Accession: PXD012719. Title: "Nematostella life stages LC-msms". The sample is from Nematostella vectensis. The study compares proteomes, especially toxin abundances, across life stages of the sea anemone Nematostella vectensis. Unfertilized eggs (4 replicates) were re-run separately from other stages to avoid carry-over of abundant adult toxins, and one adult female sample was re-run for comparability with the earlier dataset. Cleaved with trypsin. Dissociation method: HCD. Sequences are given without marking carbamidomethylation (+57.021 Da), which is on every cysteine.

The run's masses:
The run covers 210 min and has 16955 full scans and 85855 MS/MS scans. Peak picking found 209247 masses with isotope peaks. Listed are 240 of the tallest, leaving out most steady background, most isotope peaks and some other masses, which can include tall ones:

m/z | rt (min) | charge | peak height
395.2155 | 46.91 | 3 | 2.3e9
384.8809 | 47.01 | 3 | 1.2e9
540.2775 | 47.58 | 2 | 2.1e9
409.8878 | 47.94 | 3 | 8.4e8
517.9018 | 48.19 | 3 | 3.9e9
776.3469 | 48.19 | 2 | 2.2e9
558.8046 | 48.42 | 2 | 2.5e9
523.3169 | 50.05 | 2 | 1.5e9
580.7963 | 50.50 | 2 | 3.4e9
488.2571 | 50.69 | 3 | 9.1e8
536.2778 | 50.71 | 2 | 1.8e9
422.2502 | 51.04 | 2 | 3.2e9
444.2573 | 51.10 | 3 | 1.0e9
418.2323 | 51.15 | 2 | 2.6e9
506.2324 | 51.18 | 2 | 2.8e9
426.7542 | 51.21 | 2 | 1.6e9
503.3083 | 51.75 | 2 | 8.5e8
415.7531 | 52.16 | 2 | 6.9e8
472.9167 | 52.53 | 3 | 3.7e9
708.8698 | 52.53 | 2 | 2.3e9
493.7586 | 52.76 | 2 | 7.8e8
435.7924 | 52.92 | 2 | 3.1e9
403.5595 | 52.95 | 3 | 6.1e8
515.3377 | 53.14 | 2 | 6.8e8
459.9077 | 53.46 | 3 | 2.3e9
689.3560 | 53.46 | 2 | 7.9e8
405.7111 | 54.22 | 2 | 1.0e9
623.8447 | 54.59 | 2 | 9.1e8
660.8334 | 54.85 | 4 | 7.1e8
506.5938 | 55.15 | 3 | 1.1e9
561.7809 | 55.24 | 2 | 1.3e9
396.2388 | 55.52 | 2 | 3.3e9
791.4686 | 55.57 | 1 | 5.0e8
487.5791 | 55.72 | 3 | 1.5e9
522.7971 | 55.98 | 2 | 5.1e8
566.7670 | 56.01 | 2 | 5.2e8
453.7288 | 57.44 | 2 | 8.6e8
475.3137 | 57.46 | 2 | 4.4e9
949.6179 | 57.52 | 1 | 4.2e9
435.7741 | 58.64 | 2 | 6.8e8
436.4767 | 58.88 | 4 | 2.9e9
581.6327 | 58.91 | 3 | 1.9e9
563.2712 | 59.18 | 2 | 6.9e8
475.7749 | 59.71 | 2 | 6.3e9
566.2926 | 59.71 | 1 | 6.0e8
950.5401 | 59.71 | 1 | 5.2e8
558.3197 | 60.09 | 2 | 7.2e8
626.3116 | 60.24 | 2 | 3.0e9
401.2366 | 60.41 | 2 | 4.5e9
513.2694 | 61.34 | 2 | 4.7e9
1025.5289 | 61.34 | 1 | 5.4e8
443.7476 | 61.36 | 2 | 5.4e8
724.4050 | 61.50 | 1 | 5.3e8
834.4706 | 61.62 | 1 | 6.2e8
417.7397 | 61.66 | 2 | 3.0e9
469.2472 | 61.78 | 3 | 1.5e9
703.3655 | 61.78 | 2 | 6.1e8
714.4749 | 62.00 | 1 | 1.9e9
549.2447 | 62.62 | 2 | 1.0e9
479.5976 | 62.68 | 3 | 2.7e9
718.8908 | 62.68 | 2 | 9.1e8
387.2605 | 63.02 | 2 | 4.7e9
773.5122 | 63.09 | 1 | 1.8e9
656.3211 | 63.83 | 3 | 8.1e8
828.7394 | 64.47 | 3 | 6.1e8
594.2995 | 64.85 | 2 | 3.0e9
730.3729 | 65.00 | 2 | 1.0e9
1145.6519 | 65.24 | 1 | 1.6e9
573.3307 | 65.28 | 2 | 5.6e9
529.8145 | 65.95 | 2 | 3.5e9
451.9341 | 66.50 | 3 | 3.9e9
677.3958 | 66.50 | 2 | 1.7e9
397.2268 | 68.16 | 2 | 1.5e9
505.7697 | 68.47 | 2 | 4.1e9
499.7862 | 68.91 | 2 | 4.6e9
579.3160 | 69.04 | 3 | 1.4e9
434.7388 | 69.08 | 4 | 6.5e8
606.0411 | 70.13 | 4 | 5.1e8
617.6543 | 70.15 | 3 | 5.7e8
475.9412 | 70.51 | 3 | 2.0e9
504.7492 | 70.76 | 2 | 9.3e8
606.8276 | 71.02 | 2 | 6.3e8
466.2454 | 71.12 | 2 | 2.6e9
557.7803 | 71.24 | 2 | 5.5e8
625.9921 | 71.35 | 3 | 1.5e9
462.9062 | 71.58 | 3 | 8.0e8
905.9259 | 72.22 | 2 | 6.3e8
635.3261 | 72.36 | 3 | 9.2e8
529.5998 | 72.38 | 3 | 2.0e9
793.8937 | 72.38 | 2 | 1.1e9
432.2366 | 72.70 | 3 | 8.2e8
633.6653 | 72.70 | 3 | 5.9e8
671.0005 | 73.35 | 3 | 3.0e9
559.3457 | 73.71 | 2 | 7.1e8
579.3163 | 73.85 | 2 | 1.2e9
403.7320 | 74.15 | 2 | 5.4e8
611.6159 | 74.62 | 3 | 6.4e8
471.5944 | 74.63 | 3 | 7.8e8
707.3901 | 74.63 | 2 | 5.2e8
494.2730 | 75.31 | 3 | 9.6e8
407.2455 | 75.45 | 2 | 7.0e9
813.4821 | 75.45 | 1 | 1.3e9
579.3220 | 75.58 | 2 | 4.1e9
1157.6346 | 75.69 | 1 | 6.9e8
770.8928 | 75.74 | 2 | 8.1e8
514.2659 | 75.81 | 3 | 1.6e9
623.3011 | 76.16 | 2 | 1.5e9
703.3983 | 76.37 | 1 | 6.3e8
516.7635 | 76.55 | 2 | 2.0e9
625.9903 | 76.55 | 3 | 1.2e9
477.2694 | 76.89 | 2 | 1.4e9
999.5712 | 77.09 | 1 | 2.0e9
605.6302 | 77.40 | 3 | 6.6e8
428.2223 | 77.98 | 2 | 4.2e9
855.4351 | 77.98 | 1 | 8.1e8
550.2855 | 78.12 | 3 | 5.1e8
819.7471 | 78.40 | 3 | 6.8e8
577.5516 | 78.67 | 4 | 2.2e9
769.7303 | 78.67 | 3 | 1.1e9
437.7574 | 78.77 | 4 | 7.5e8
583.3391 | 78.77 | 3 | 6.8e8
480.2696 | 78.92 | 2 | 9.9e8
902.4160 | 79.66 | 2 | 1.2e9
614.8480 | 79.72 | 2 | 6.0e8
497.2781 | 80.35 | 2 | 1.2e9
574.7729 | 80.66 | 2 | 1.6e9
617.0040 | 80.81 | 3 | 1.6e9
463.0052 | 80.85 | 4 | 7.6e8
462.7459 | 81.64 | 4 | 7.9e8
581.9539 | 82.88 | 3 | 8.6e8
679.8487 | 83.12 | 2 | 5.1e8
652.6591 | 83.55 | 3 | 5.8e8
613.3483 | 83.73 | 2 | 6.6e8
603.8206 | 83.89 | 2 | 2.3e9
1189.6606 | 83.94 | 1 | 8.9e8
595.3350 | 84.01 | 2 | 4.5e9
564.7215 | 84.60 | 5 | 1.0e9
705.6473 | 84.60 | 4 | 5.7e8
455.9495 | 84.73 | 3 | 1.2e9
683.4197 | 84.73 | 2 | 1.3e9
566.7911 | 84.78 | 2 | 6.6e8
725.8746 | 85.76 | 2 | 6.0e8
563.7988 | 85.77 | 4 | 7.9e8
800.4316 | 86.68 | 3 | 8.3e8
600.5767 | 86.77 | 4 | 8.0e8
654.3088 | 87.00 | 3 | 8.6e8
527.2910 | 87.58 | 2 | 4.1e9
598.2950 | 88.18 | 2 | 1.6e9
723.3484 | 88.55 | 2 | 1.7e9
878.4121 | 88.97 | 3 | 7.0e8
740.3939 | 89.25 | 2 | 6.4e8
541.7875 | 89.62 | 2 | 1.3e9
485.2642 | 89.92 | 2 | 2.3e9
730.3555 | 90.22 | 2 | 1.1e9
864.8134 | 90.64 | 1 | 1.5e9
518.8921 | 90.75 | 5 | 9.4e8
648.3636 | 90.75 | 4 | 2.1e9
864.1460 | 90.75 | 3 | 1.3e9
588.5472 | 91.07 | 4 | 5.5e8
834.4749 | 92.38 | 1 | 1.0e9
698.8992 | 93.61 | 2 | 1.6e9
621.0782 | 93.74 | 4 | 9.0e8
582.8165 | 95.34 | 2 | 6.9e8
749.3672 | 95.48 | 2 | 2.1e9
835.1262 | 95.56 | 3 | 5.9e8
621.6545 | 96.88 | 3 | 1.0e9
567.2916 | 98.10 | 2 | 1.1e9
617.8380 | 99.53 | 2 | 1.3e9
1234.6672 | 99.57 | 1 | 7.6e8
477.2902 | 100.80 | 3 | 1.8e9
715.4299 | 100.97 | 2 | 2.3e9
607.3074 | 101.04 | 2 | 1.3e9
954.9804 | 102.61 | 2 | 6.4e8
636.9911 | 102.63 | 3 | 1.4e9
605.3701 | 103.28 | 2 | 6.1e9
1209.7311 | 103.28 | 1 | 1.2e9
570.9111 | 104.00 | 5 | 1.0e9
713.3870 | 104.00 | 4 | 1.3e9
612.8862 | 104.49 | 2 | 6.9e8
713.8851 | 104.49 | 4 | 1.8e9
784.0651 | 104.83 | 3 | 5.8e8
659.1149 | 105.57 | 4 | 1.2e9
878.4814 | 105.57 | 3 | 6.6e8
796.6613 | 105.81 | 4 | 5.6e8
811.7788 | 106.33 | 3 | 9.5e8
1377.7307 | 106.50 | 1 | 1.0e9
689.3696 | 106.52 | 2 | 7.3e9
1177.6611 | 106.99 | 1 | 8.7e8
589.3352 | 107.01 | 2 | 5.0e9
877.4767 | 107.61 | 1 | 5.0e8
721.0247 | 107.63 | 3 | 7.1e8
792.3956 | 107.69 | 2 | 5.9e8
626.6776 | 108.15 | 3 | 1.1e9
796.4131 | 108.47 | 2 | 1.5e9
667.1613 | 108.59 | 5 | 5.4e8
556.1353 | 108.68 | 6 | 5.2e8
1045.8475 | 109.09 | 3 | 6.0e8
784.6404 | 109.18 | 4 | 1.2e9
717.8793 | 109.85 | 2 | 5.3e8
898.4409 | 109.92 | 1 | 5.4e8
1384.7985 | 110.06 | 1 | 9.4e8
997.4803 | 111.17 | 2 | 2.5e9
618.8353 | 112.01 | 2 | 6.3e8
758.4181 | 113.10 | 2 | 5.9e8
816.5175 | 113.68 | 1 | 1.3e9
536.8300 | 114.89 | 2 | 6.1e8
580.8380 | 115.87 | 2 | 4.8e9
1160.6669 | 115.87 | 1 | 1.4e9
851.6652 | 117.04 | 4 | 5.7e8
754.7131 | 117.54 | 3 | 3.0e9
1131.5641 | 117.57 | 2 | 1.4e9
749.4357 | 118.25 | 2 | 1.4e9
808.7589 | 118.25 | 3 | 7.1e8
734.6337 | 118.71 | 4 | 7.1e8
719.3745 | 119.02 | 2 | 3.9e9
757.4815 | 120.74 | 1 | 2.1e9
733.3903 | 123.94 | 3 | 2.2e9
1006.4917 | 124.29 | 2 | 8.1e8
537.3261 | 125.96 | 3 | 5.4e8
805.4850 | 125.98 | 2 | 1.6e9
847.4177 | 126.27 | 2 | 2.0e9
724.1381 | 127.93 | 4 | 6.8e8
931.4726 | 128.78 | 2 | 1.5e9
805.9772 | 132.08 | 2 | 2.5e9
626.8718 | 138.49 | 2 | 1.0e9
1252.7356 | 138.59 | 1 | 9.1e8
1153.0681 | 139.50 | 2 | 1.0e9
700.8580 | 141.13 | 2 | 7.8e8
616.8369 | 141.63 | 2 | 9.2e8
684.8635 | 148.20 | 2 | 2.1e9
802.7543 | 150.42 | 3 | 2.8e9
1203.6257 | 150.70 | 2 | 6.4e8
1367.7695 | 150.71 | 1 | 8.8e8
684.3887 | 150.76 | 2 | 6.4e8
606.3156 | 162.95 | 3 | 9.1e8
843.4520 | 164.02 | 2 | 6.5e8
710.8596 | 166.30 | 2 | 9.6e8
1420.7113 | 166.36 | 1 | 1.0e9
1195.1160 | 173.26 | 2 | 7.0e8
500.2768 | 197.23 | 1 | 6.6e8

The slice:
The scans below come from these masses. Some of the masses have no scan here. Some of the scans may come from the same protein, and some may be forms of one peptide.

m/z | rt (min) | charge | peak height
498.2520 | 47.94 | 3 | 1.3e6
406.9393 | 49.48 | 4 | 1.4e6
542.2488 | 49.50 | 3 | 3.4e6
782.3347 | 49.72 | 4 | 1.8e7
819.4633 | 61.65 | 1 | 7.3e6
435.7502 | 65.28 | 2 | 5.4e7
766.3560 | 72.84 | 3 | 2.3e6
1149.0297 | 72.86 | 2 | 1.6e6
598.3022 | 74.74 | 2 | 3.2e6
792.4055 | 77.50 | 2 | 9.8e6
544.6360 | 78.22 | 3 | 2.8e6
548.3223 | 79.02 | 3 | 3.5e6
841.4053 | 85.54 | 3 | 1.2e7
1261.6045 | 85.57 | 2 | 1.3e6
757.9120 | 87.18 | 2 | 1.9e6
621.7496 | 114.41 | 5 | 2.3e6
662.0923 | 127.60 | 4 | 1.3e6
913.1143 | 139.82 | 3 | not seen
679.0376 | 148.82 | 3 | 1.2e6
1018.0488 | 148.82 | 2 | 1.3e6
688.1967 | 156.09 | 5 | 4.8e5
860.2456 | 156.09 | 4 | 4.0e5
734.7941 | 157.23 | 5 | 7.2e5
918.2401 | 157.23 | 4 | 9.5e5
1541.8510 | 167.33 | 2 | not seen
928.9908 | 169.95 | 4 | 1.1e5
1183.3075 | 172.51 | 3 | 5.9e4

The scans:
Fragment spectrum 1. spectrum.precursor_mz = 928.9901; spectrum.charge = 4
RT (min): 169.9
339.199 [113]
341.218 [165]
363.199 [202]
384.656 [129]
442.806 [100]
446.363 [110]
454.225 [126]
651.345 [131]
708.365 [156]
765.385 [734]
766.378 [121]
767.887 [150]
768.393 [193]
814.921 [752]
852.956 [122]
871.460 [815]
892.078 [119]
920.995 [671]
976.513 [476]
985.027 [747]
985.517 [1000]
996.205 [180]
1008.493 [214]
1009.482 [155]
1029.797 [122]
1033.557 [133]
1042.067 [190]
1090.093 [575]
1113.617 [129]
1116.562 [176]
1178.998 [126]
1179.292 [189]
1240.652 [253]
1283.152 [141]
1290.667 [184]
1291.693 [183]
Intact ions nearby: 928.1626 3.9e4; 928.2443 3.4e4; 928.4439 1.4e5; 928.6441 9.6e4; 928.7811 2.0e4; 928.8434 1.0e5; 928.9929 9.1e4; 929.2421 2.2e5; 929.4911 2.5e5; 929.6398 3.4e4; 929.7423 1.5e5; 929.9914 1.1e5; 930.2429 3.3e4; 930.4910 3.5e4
Peak identities: none made
Potential peptides: unassigned

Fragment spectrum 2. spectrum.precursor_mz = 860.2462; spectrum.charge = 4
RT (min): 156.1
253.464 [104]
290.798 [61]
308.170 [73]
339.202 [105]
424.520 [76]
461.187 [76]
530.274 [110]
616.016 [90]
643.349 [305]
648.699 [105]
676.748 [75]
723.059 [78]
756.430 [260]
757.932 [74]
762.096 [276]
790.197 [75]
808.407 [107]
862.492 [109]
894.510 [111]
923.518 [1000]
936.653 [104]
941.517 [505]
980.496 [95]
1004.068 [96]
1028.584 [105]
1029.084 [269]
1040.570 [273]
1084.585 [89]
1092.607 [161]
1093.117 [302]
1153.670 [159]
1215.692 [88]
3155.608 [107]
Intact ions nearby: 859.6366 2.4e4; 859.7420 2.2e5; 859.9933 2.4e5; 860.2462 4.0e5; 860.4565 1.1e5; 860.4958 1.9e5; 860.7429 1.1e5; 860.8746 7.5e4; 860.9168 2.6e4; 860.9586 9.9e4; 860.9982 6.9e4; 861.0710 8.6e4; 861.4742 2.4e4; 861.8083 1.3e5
Peak identities: 530.274: y5 | 643.349: y6 | 756.430: y7 | 941.517: y9 | 1040.570: y10 | 1153.670: y11 | 923.518: b16++ | 616.016: b16+++ | 1028.584: b18++ | 1092.607: b19++ | 339.202: PLQ internal | 1029.084: b18++ isotope | 1093.117: b19++ isotope
Potential peptides: {"IIKHSFEIIHLLTGENPLQVLVNAIINSGPR via the M+2 peak": "90%"}

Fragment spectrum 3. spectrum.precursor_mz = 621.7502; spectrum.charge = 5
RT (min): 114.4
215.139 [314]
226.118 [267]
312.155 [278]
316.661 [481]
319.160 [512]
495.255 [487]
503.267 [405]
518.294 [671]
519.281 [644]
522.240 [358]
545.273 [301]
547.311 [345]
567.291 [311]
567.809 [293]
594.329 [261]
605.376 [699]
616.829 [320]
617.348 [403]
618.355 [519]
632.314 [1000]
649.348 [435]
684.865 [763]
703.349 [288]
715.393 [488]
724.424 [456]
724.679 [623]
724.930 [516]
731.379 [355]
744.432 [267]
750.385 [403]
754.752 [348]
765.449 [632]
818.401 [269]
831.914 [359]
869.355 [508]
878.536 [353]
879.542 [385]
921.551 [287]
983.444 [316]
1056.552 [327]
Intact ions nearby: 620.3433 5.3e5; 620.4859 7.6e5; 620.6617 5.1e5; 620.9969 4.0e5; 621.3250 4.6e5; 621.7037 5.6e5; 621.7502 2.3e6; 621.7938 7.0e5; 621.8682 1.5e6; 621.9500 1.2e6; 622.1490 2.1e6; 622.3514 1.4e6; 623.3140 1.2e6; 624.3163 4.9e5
Peak identities: 495.255: y4 | 632.314: y5 | 316.661: y5++ | 731.379: y6 | 594.329: y10++ | 715.393: y12++ | 547.311: y14+++ | 545.273: b5 | 617.348: b11-NH3++ | 618.355: precursor-NH3^5
Potential peptides: {"MADKVPRPIEISKPLIETLELVHSFNK": "90%"}

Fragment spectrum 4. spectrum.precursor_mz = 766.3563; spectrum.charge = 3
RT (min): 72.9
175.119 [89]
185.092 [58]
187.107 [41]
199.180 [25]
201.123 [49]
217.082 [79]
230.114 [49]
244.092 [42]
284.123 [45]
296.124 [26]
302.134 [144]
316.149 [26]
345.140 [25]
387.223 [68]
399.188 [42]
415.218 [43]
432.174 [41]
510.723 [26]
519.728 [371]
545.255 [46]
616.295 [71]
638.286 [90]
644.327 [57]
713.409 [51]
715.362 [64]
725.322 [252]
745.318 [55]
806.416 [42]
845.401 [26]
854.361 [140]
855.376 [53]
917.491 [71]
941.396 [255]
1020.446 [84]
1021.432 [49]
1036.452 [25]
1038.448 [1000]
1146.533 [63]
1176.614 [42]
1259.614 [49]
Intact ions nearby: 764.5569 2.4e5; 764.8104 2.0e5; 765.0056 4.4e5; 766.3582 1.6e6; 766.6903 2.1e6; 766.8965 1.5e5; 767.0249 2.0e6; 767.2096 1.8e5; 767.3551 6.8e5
Peak identities: 175.119: y1 | 638.286: y5 | 725.322: y6 | 854.361: y7 | 941.396: y8 | 1038.448: y9 | 519.728: y9++ | 187.107: b2 | 302.134: b3 | 415.218: b4 | 644.327: b6 | 715.362: b7 | 1146.533: b11 | 1259.614: b12 | 1020.446: y9-H2O | 510.723: y9-H2O++ | 284.123: b3-H2O | 387.223: a4 | 185.092: PS internal | 217.082: SE internal | 230.114: TQ internal | 244.092: EN internal | 316.149: SDI internal | 345.140: TEN internal | 432.174: STEN internal
Potential peptides: {"VSDITQASTENLPSESGNYER": "99%"}

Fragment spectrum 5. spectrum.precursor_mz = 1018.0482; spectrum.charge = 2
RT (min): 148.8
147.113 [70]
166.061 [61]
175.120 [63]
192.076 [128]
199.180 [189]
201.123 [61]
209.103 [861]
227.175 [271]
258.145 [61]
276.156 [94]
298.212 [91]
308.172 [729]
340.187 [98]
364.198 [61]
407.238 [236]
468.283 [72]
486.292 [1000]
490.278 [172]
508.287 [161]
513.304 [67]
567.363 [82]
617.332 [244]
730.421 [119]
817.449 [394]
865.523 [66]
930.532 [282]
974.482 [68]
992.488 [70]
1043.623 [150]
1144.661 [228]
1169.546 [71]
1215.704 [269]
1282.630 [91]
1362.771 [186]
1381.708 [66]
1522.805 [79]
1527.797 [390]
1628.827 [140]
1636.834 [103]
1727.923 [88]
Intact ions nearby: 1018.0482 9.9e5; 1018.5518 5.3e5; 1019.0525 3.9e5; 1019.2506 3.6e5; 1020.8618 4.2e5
Peak identities: 147.113: y1 | 276.156: y2 | 486.292: y4 | 617.332: y5 | 730.421: y6 | 817.449: y7 | 930.532: y8 | 1043.623: y9 | 1144.661: y10 | 1215.704: y11 | 1362.771: y12 | 1522.805: y13 | 1636.834: y14 | 227.175: b2 | 298.212: b3 | 513.304: b5 | 992.488: b9 | 258.145: y2-H2O | 468.283: y4-H2O | 974.482: b9-H2O | 199.180: a2 | 201.123: IS internal | 340.187: PLE internal
Potential peptides: {"LLATNCFATLISLMPLEK": "99%"}

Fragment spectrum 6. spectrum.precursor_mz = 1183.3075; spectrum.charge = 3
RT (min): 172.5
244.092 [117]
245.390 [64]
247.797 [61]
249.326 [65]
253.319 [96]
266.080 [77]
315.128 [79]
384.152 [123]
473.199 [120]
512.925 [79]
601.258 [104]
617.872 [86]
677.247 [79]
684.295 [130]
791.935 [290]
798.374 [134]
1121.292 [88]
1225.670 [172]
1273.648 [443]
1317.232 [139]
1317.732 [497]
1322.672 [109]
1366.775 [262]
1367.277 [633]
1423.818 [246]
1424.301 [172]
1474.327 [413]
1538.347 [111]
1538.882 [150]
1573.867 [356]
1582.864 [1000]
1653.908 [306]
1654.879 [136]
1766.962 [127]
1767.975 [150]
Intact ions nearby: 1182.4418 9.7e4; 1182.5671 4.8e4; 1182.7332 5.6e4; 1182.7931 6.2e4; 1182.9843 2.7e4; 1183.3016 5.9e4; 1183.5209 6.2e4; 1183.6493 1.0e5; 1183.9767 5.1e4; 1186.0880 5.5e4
Peak identities: 1273.648: y11 | 1582.864: y14 | 791.935: y14++ | 1653.908: y15 | 1766.962: y16 | 1317.732: y24++ | 1367.277: y25++ | 1423.818: y26++ | 1474.327: y27++ | 1538.347: y28++ | 1573.867: y29++ | 244.092: b3 | 315.128: b4 | 473.199: b6 | 601.258: b7 | 384.152: b5-H2O | 684.295: b8-H2O | 798.374: b9-NH3 | 1767.975: y16 isotope
Potential peptides: {"GADASAQTLVN(+0.98)ALQVLEVLAPVIPDKLQEMAVSR": "45%", "GADASAQTLVNALQ(+0.98)VLEVLAPVIPDKLQEMAVSR": "25%"}
Positional isomers that this scan does not fully resolve.

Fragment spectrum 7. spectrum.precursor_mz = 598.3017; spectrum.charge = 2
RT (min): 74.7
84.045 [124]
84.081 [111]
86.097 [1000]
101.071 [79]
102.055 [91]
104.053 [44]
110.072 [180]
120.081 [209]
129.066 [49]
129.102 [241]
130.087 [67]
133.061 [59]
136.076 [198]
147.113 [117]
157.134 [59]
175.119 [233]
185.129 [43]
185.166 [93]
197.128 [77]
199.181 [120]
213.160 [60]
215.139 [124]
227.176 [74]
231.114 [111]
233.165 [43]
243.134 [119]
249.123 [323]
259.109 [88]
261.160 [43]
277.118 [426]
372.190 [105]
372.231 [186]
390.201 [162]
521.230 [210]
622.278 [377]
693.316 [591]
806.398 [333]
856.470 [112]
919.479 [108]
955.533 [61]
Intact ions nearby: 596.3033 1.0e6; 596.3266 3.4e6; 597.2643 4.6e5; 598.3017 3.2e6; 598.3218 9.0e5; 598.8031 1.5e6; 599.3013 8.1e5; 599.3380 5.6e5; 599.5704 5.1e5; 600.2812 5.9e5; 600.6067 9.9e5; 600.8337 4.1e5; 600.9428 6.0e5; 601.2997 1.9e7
Peak identities: 175.119: y1 | 521.230: y5 | 622.278: y6 | 693.316: y7 | 806.398: y8 | 919.479: y9 | 277.118: b2 | 390.201: b3 | 259.109: b2-H2O | 372.190: b3-H2O | 102.055: a1 | 249.123: a2 | 157.134: LA-CO internal | 185.129: LA internal | 199.181: LL-CO internal | 227.176: LL internal | 233.165: FL-CO internal | 261.160: FL internal | 84.045: imm. E-H2O | 86.097: imm. L/I | 120.081: imm. F
Potential peptides: {"EFLLATGSSDR": "99%"}

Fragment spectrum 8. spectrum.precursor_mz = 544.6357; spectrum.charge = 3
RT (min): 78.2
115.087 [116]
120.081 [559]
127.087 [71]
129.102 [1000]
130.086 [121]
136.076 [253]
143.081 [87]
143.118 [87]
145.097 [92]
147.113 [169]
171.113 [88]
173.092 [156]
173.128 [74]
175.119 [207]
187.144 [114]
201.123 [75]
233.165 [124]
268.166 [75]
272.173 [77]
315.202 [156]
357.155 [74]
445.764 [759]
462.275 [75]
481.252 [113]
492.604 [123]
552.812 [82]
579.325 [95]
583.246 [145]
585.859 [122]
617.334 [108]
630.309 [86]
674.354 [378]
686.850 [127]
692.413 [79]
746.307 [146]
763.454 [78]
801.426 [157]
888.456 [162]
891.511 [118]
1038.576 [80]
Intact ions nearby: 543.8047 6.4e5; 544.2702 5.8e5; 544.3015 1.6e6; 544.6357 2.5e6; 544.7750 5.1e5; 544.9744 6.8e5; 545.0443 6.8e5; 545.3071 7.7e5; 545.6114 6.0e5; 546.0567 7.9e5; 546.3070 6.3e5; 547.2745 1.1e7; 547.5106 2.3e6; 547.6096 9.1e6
Peak identities: 175.119: y1 | 579.325: y4 | 692.413: y5 | 763.454: y6 | 891.511: y7 | 1038.576: y8 | 481.252: b5 | 120.081: imm. F | 136.076: imm. Y
Potential peptides: {"KGSAHIFQALQYLR": "90%"}

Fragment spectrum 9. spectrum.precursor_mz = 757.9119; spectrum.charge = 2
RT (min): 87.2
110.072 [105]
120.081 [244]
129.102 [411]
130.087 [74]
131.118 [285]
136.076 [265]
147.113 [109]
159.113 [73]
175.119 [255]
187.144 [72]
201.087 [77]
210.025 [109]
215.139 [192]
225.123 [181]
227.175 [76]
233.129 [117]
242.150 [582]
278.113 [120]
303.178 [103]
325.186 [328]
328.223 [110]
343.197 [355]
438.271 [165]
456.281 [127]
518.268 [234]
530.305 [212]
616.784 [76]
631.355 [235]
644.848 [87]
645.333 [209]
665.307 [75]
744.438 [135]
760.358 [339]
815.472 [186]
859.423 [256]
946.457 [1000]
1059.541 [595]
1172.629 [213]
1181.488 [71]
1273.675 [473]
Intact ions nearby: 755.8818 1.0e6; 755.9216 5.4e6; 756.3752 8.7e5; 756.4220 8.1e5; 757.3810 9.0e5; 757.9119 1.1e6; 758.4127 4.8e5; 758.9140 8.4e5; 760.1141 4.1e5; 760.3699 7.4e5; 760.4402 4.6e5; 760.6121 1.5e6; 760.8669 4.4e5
Peak identities: 175.119: y1 | 303.178: y2 | 530.305: y4 | 645.333: y5 | 760.358: y6 | 859.423: y7 | 946.457: y8 | 1059.541: y9 | 1172.629: y10 | 1273.675: y11 | 242.150: b2 | 343.197: b3 | 456.281: b4 | 225.123: b2-NH3 | 325.186: b3-H2O | 438.271: b4-H2O | 187.144: TL-CO internal | 215.139: TL internal | 227.175: LL internal | 328.223: TLL internal
Potential peptides: {"LQTLLSVDDNIQR": "99%"}

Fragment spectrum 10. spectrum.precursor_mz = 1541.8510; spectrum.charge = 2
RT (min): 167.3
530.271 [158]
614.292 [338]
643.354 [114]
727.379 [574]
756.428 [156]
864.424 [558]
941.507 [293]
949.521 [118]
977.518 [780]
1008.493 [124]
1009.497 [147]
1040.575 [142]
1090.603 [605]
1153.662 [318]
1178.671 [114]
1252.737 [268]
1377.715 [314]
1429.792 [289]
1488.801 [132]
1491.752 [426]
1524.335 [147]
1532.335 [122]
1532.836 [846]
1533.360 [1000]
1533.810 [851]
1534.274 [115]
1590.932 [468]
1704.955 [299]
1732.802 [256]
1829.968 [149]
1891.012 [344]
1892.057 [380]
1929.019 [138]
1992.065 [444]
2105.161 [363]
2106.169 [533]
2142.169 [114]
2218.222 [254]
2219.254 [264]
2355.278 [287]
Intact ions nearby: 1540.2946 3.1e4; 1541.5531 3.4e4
Peak identities: 530.271: y5 | 643.354: y6 | 756.428: y7 | 941.507: y9 | 1040.575: y10 | 1153.662: y11 | 1252.737: y12 | 1590.932: y15 | 1704.955: y16 | 1891.012: y18 | 1992.065: y19 | 2105.161: y20 | 2218.222: y21 | 2355.278: y22 | 614.292: b5 | 727.379: b6 | 864.424: b7 | 977.518: b8 | 1090.603: b9 | 1377.715: b12 | 1491.752: b13 | 1829.968: b16 | 1929.019: b17 | 949.521: a8 | 1532.335: precursor-H2O++ | 1532.836: precursor-NH3++ | 2106.169: y20 isotope
Potential peptides: {"HSFEIIHLLTGENPLQVLVNAIINSGPR via the M+1 peak": "99%"}

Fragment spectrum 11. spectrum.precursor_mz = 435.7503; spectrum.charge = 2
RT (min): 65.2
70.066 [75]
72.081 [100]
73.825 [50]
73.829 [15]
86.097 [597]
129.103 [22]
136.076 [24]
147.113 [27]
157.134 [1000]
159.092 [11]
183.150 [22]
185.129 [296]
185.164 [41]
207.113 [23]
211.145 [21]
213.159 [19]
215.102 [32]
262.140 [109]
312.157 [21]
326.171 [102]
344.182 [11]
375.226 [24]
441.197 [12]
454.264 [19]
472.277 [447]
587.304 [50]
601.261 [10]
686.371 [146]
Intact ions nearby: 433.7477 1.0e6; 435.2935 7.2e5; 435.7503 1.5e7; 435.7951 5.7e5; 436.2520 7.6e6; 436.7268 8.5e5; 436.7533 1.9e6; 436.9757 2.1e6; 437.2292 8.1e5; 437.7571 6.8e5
Peak identities: 147.113: y1 | 375.226: y3 | 587.304: y5 | 686.371: y6 | 185.129: b2 | 129.103: y1-H2O | 157.134: a2 | 185.164: LV-CO internal | 213.159: LV internal | 312.157: VPD internal | 441.197: VPDE internal | 70.066: imm. P | 72.081: imm. V | 86.097: imm. L/I
Potential peptides: {"ALVPDEVK": "35%", "ALVDPEVK": "15%"}
The peaks leave doubt about the order of one residue pair.

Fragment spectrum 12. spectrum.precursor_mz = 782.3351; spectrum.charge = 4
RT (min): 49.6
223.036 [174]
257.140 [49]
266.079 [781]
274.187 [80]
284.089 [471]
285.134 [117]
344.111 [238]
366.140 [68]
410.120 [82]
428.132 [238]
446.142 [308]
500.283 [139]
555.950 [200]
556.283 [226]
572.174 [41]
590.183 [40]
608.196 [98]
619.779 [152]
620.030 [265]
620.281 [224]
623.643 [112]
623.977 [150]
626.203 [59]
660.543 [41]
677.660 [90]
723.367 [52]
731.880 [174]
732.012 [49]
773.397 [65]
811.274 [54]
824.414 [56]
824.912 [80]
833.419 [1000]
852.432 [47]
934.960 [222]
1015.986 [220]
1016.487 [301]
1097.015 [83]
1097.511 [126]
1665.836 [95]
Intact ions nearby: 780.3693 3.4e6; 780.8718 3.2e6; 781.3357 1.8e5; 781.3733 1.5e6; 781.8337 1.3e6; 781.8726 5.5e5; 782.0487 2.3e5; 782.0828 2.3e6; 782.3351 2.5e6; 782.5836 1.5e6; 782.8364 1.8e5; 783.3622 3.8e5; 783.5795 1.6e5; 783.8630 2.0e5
Peak identities: none made
Potential peptides: no reliable match

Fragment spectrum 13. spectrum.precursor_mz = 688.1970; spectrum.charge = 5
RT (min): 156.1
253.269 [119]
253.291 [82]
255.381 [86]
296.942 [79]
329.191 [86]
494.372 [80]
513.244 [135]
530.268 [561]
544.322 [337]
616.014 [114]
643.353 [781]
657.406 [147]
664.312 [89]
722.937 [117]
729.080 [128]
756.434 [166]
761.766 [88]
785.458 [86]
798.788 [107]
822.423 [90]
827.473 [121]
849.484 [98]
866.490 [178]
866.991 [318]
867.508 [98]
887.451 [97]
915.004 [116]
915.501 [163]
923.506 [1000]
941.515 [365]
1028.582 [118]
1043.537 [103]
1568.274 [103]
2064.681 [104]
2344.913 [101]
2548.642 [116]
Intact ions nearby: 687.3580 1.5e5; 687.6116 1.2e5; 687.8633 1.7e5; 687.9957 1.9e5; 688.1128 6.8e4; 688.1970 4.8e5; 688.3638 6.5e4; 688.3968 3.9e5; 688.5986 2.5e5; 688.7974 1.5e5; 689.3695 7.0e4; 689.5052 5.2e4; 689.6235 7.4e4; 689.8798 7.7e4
Peak identities: 329.191: y3 | 530.268: y5 | 643.353: y6 | 756.434: y7 | 827.473: y8 | 941.515: y9 | 722.937: b12++ | 866.490: b15++ | 923.506: b16++ | 616.014: b16+++ | 1028.582: b18++ | 761.766: b20+++ | 513.244: y5-NH3 | 915.004: b16-NH3++ | 866.991: b15++ isotope | 915.501: b16-NH3++ isotope
Potential peptides: {"IIKHSFEIIHLLTGENPLQVLVNAIINSGPR via the M+1 peak": "90%"}

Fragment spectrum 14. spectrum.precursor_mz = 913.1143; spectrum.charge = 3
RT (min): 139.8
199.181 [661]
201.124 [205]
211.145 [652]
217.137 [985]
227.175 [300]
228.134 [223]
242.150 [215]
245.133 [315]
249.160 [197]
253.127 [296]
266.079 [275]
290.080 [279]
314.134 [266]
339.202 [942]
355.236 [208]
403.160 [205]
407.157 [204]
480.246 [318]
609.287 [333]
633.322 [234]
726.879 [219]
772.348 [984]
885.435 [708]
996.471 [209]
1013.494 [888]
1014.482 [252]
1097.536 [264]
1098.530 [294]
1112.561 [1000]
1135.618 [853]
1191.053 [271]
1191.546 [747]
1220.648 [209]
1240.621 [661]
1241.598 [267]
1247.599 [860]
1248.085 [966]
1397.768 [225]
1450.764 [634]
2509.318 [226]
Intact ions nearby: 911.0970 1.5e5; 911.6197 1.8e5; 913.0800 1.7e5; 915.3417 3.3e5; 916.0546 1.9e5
Peak identities: 480.246: y4 | 609.287: y5 | 772.348: y6 | 885.435: y7 | 1013.494: y8 | 1112.561: y9 | 1240.621: y10 | 1450.764: y12 | 1191.053: y19++ | 227.175: b2 | 355.236: b3 | 633.322: b5 | 201.124: y2-NH3 | 996.471: y8-NH3 | 199.181: a2 | 211.145: PL internal | 228.134: QV internal | 242.150: IQ internal | 290.080: CE internal | 339.202: PLQ internal | 407.157: QDY internal | 1191.546: y19++ isotope
Potential peptides: {"IIQDYYCELSPLQVQLYEDFAK via the M+2 peak": "99%"}

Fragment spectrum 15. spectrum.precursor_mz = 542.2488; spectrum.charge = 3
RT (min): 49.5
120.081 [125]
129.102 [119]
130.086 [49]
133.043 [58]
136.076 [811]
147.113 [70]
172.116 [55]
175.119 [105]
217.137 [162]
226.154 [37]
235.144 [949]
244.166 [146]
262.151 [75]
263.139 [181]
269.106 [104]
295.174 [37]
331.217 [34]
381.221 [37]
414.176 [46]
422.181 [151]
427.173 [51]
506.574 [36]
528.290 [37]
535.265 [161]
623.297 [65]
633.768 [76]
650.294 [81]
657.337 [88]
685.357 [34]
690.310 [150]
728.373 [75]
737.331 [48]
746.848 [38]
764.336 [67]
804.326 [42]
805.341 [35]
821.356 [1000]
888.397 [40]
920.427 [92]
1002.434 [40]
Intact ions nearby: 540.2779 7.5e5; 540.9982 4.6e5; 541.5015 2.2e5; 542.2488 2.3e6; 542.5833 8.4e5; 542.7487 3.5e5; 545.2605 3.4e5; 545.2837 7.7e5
Peak identities: 147.113: y1 | 244.166: y2 | 381.221: y3 | 528.290: y4 | 657.337: y5 | 728.373: y6 | 888.397: y7 | 1002.434: y8 | 269.106: b2 | 427.173: b4 | 623.297: b6 | 737.331: b7 | 129.102: y1-H2O | 130.086: y1-NH3 | 226.154: y2-H2O | 120.081: imm. F | 133.043: imm. C(cam)
Potential peptides: {"MHTGPVNCAEFHPK": "99%"}

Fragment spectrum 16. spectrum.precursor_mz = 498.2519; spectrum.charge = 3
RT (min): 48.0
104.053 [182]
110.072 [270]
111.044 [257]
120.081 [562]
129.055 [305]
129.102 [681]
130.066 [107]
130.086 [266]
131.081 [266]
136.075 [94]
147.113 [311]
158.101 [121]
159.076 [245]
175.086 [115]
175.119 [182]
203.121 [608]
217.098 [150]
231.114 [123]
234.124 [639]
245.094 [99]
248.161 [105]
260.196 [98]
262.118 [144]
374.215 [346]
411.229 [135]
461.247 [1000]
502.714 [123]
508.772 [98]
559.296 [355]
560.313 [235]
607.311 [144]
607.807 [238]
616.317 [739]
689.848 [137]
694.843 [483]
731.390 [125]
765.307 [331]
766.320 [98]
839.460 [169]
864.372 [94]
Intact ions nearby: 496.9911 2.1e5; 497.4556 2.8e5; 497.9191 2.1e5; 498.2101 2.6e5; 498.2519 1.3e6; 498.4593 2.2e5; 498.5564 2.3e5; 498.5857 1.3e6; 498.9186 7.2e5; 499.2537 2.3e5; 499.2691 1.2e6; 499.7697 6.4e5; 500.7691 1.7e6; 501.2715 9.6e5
Peak identities: 147.113: y1 | 248.161: y2 | 731.390: y7 | 508.772: y9++ | 559.296: y10++ | 616.317: y11++ | 689.848: y12++ | 262.118: b2 | 129.102: y1-H2O | 130.086: y1-NH3 | 607.311: y11-H2O++ | 607.807: y11-NH3++ | 245.094: b2-NH3 | 234.124: a2 | 120.081: imm. F
Potential peptides: {"NFNTERPPTTSTK": "99%"}

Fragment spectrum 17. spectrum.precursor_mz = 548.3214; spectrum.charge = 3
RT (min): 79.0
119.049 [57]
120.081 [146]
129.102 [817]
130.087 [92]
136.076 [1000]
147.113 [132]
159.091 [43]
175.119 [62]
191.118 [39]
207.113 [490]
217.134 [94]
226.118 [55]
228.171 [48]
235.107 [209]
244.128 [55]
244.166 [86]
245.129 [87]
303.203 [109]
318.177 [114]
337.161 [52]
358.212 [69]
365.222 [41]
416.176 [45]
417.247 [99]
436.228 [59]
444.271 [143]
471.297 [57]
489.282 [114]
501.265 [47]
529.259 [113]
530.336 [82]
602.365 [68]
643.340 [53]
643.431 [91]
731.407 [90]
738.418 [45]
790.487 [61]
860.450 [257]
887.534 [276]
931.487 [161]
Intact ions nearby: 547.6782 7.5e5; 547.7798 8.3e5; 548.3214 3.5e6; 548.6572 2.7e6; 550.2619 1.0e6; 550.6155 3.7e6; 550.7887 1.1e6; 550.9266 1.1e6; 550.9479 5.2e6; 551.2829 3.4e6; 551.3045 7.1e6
Peak identities: 147.113: y1 | 318.177: y3 | 417.247: y4 | 790.487: y7 | 887.534: y8 | 444.271: y8++ | 228.171: b2 | 643.340: b6 | 129.102: y1-H2O | 130.087: y1-NH3 | 244.128: y2-NH3 | 738.418: b7-H2O | 358.212: IPF internal | 416.176: KGDD internal | 471.297: IPFL internal | 120.081: imm. F
Potential peptides: {"VKGDDKIPFLLVGNK": "99%"}

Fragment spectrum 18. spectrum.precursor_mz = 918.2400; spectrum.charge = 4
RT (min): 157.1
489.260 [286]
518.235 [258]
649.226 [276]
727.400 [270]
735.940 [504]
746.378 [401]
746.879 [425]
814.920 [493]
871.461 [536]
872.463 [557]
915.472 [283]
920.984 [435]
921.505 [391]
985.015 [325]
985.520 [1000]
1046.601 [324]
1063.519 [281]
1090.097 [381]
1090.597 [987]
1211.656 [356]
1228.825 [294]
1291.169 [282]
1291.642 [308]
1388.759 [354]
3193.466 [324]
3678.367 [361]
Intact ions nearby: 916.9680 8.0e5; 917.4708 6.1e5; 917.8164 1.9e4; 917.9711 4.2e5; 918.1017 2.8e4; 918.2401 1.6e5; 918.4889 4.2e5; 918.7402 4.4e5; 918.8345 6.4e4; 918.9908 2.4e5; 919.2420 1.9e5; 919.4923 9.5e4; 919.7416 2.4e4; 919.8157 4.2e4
Peak identities: 814.920: y15++ | 871.461: y16++ | 920.984: y17++ | 985.015: y18++ | 1090.097: y20++ | 1211.656: y22++ | 489.260: b8++ | 1090.597: b9 | 746.378: b13++ | 915.472: b16++ | 746.879: b13++ isotope
Potential peptides: {"HSFEIIHLLTGENPLQVLVNAIINSGPREDSTR": "90%"}

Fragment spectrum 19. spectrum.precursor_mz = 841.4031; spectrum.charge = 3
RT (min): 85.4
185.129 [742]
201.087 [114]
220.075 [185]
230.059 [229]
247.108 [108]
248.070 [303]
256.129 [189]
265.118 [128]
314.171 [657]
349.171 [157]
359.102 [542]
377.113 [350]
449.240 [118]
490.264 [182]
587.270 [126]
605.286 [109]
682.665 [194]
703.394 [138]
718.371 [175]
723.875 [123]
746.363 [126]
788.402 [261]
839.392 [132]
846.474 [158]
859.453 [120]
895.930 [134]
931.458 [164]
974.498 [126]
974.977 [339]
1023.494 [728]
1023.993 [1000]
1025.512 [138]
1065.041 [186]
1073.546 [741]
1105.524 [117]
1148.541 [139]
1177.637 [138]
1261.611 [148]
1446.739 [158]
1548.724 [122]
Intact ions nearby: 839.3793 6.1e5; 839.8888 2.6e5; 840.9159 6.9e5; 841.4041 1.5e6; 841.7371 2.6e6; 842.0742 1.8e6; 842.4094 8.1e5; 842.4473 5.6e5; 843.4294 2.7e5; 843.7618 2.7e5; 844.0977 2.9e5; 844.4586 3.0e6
Peak identities: 349.171: y3 | 703.394: y6 | 1148.541: y10 | 1261.611: y11 | 1446.739: y13 | 723.875: y13++ | 974.498: y18++ | 1073.546: y20++ | 248.070: b2 | 377.113: b3 | 1065.041: y20-NH3++ | 230.059: b2-H2O | 359.102: b3-H2O | 220.075: a2 | 314.171: EAL internal | 587.270: PTSTEA internal
Potential peptides: {"CSEPTSTEALGKLENSDLQLSDK": "90%"}

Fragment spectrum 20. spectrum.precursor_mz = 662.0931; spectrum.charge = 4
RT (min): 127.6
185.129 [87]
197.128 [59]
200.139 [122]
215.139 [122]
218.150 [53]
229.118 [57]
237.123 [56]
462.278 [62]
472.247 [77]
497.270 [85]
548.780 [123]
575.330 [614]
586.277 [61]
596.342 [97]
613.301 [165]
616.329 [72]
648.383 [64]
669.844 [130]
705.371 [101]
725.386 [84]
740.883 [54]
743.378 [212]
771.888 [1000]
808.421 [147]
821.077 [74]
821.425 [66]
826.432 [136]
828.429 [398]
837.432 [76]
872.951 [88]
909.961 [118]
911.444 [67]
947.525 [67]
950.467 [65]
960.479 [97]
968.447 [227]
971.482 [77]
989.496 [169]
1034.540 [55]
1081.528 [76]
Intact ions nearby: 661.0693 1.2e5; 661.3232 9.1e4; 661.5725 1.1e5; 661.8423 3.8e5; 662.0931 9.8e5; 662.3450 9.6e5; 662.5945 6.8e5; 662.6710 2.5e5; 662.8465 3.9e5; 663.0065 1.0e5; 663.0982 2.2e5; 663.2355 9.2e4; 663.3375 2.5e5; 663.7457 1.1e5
Peak identities: 218.150: y2 | 462.278: y4 | 648.383: y6 | 947.525: y9 | 616.329: y11++ | 837.432: y15++ | 872.951: y16++ | 821.077: y23+++ | 185.129: b2 | 200.139: y2-H2O | 828.429: y15-H2O++
Potential peptides: {"ALDDKGSLTAEELAHFAEVSVMLAK": "90%"}
Probably mixed in: DKGPVVETYIGFIESYRDPFGVR [z=4] - 497.270: b5 | 575.330: y5 | 596.342: b6 | 725.386: b7 | 826.432: b8 | 989.496: b9

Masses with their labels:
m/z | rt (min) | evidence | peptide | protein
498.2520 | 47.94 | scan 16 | NFNTERPPTTSTK | KATNB1
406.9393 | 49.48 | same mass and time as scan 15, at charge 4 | MHTGPVNCAEFHPK | KATNB1
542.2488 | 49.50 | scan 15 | MHTGPVNCAEFHPK | KATNB1
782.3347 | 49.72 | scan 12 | unassigned | -
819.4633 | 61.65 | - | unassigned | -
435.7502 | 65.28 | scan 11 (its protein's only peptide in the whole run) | ALVPDEVK (only a guess) | Transcription and mRNA export factor ENY2 (A7S403), if the peptide is right (rests on one peptide)
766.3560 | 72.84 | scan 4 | VSDITQASTENLPSESGNYER | Uncharacterized protein (A7S4P3)
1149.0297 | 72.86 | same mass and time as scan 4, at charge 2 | VSDITQASTENLPSESGNYER | Uncharacterized protein (A7S4P3)
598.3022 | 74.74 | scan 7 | EFLLATGSSDR | KATNB1
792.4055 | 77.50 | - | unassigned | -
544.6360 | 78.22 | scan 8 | KGSAHIFQALQYLR | TATA-binding protein-associated factor 172 (A7SE43)
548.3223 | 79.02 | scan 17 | VKGDDKIPFLLVGNK | small monomeric GTPase (A7RRV2)
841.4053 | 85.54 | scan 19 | CSEPTSTEALGKLENSDLQLSDK | Uncharacterized protein (A7S4P3)
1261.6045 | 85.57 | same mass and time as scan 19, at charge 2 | CSEPTSTEALGKLENSDLQLSDK | Uncharacterized protein (A7S4P3)
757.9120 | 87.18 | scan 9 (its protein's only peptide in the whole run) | LQTLLSVDDNIQR | Sulfatase N-terminal domain-containing protein (A7SQ38) (rests on one peptide)
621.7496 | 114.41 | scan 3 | MADKVPRPIEISKPLIETLELVHSFNK | Uncharacterized protein (A7S4P3)
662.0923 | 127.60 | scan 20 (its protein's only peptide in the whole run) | ALDDKGSLTAEELAHFAEVSVMLAK | Vacuolar protein-sorting-associated protein 36 (A7RNF5) (rests on one peptide)
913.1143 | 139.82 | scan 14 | IIQDYYCELSPLQVQLYEDFAK via the M+2 peak | TATA-binding protein-associated factor 172 (A7SE43)
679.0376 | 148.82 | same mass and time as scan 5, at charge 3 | LLATNCFATLISLMPLEK | TATA-binding protein-associated factor 172 (A7SE43)
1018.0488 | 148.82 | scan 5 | LLATNCFATLISLMPLEK | TATA-binding protein-associated factor 172 (A7SE43)
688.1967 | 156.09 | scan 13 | IIKHSFEIIHLLTGENPLQVLVNAIINSGPR via the M+1 peak | Small ribosomal subunit protein uS7 domain-containing protein (A7RMZ3)
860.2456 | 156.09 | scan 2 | IIKHSFEIIHLLTGENPLQVLVNAIINSGPR via the M+2 peak | Small ribosomal subunit protein uS7 domain-containing protein (A7RMZ3)
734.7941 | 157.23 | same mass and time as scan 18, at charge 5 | HSFEIIHLLTGENPLQVLVNAIINSGPREDSTR | Small ribosomal subunit protein uS7 domain-containing protein (A7RMZ3)
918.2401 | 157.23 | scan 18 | HSFEIIHLLTGENPLQVLVNAIINSGPREDSTR | Small ribosomal subunit protein uS7 domain-containing protein (A7RMZ3)
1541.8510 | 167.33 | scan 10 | HSFEIIHLLTGENPLQVLVNAIINSGPR via the M+1 peak | Small ribosomal subunit protein uS7 domain-containing protein (A7RMZ3)
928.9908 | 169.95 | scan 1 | unassigned | -
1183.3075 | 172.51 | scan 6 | GADASAQTLVN(+0.98)ALQVLEVLAPVIPDKLQEMAVSR (only a guess) | TATA-binding protein-associated factor 172 (A7SE43), if the peptide is right

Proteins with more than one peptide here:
- Scans 2, 10, 13 and 18: 3 peptides of Small ribosomal subunit protein uS7 domain-containing protein (NEMVEDRAFT_v1g160743, A7RMZ3). These scans cover residues 97-132 of its 209 residues.
- Scans 3, 4 and 19: 3 peptides of Uncharacterized protein (NEMVEDRAFT_v1g242829, A7S4P3). These scans cover residues 48-74, 683-705 and 748-768 of its 855 residues.
- Scans 5, 8 and 14: 3 peptides of TATA-binding protein-associated factor 172 (NEMVEDRAFT_v1g169525, A7SE43). These scans cover residues 1220-1237, 1534-1555 and 1581-1594 of its 1872 residues. Scan 6 may belong here too.
- Scans 7, 15 and 16: 3 peptides of Katanin p80 WD40 repeat-containing subunit B1 (KATNB1, A7SV12). These scans cover residues 185-209 and 340-352 of its 686 residues.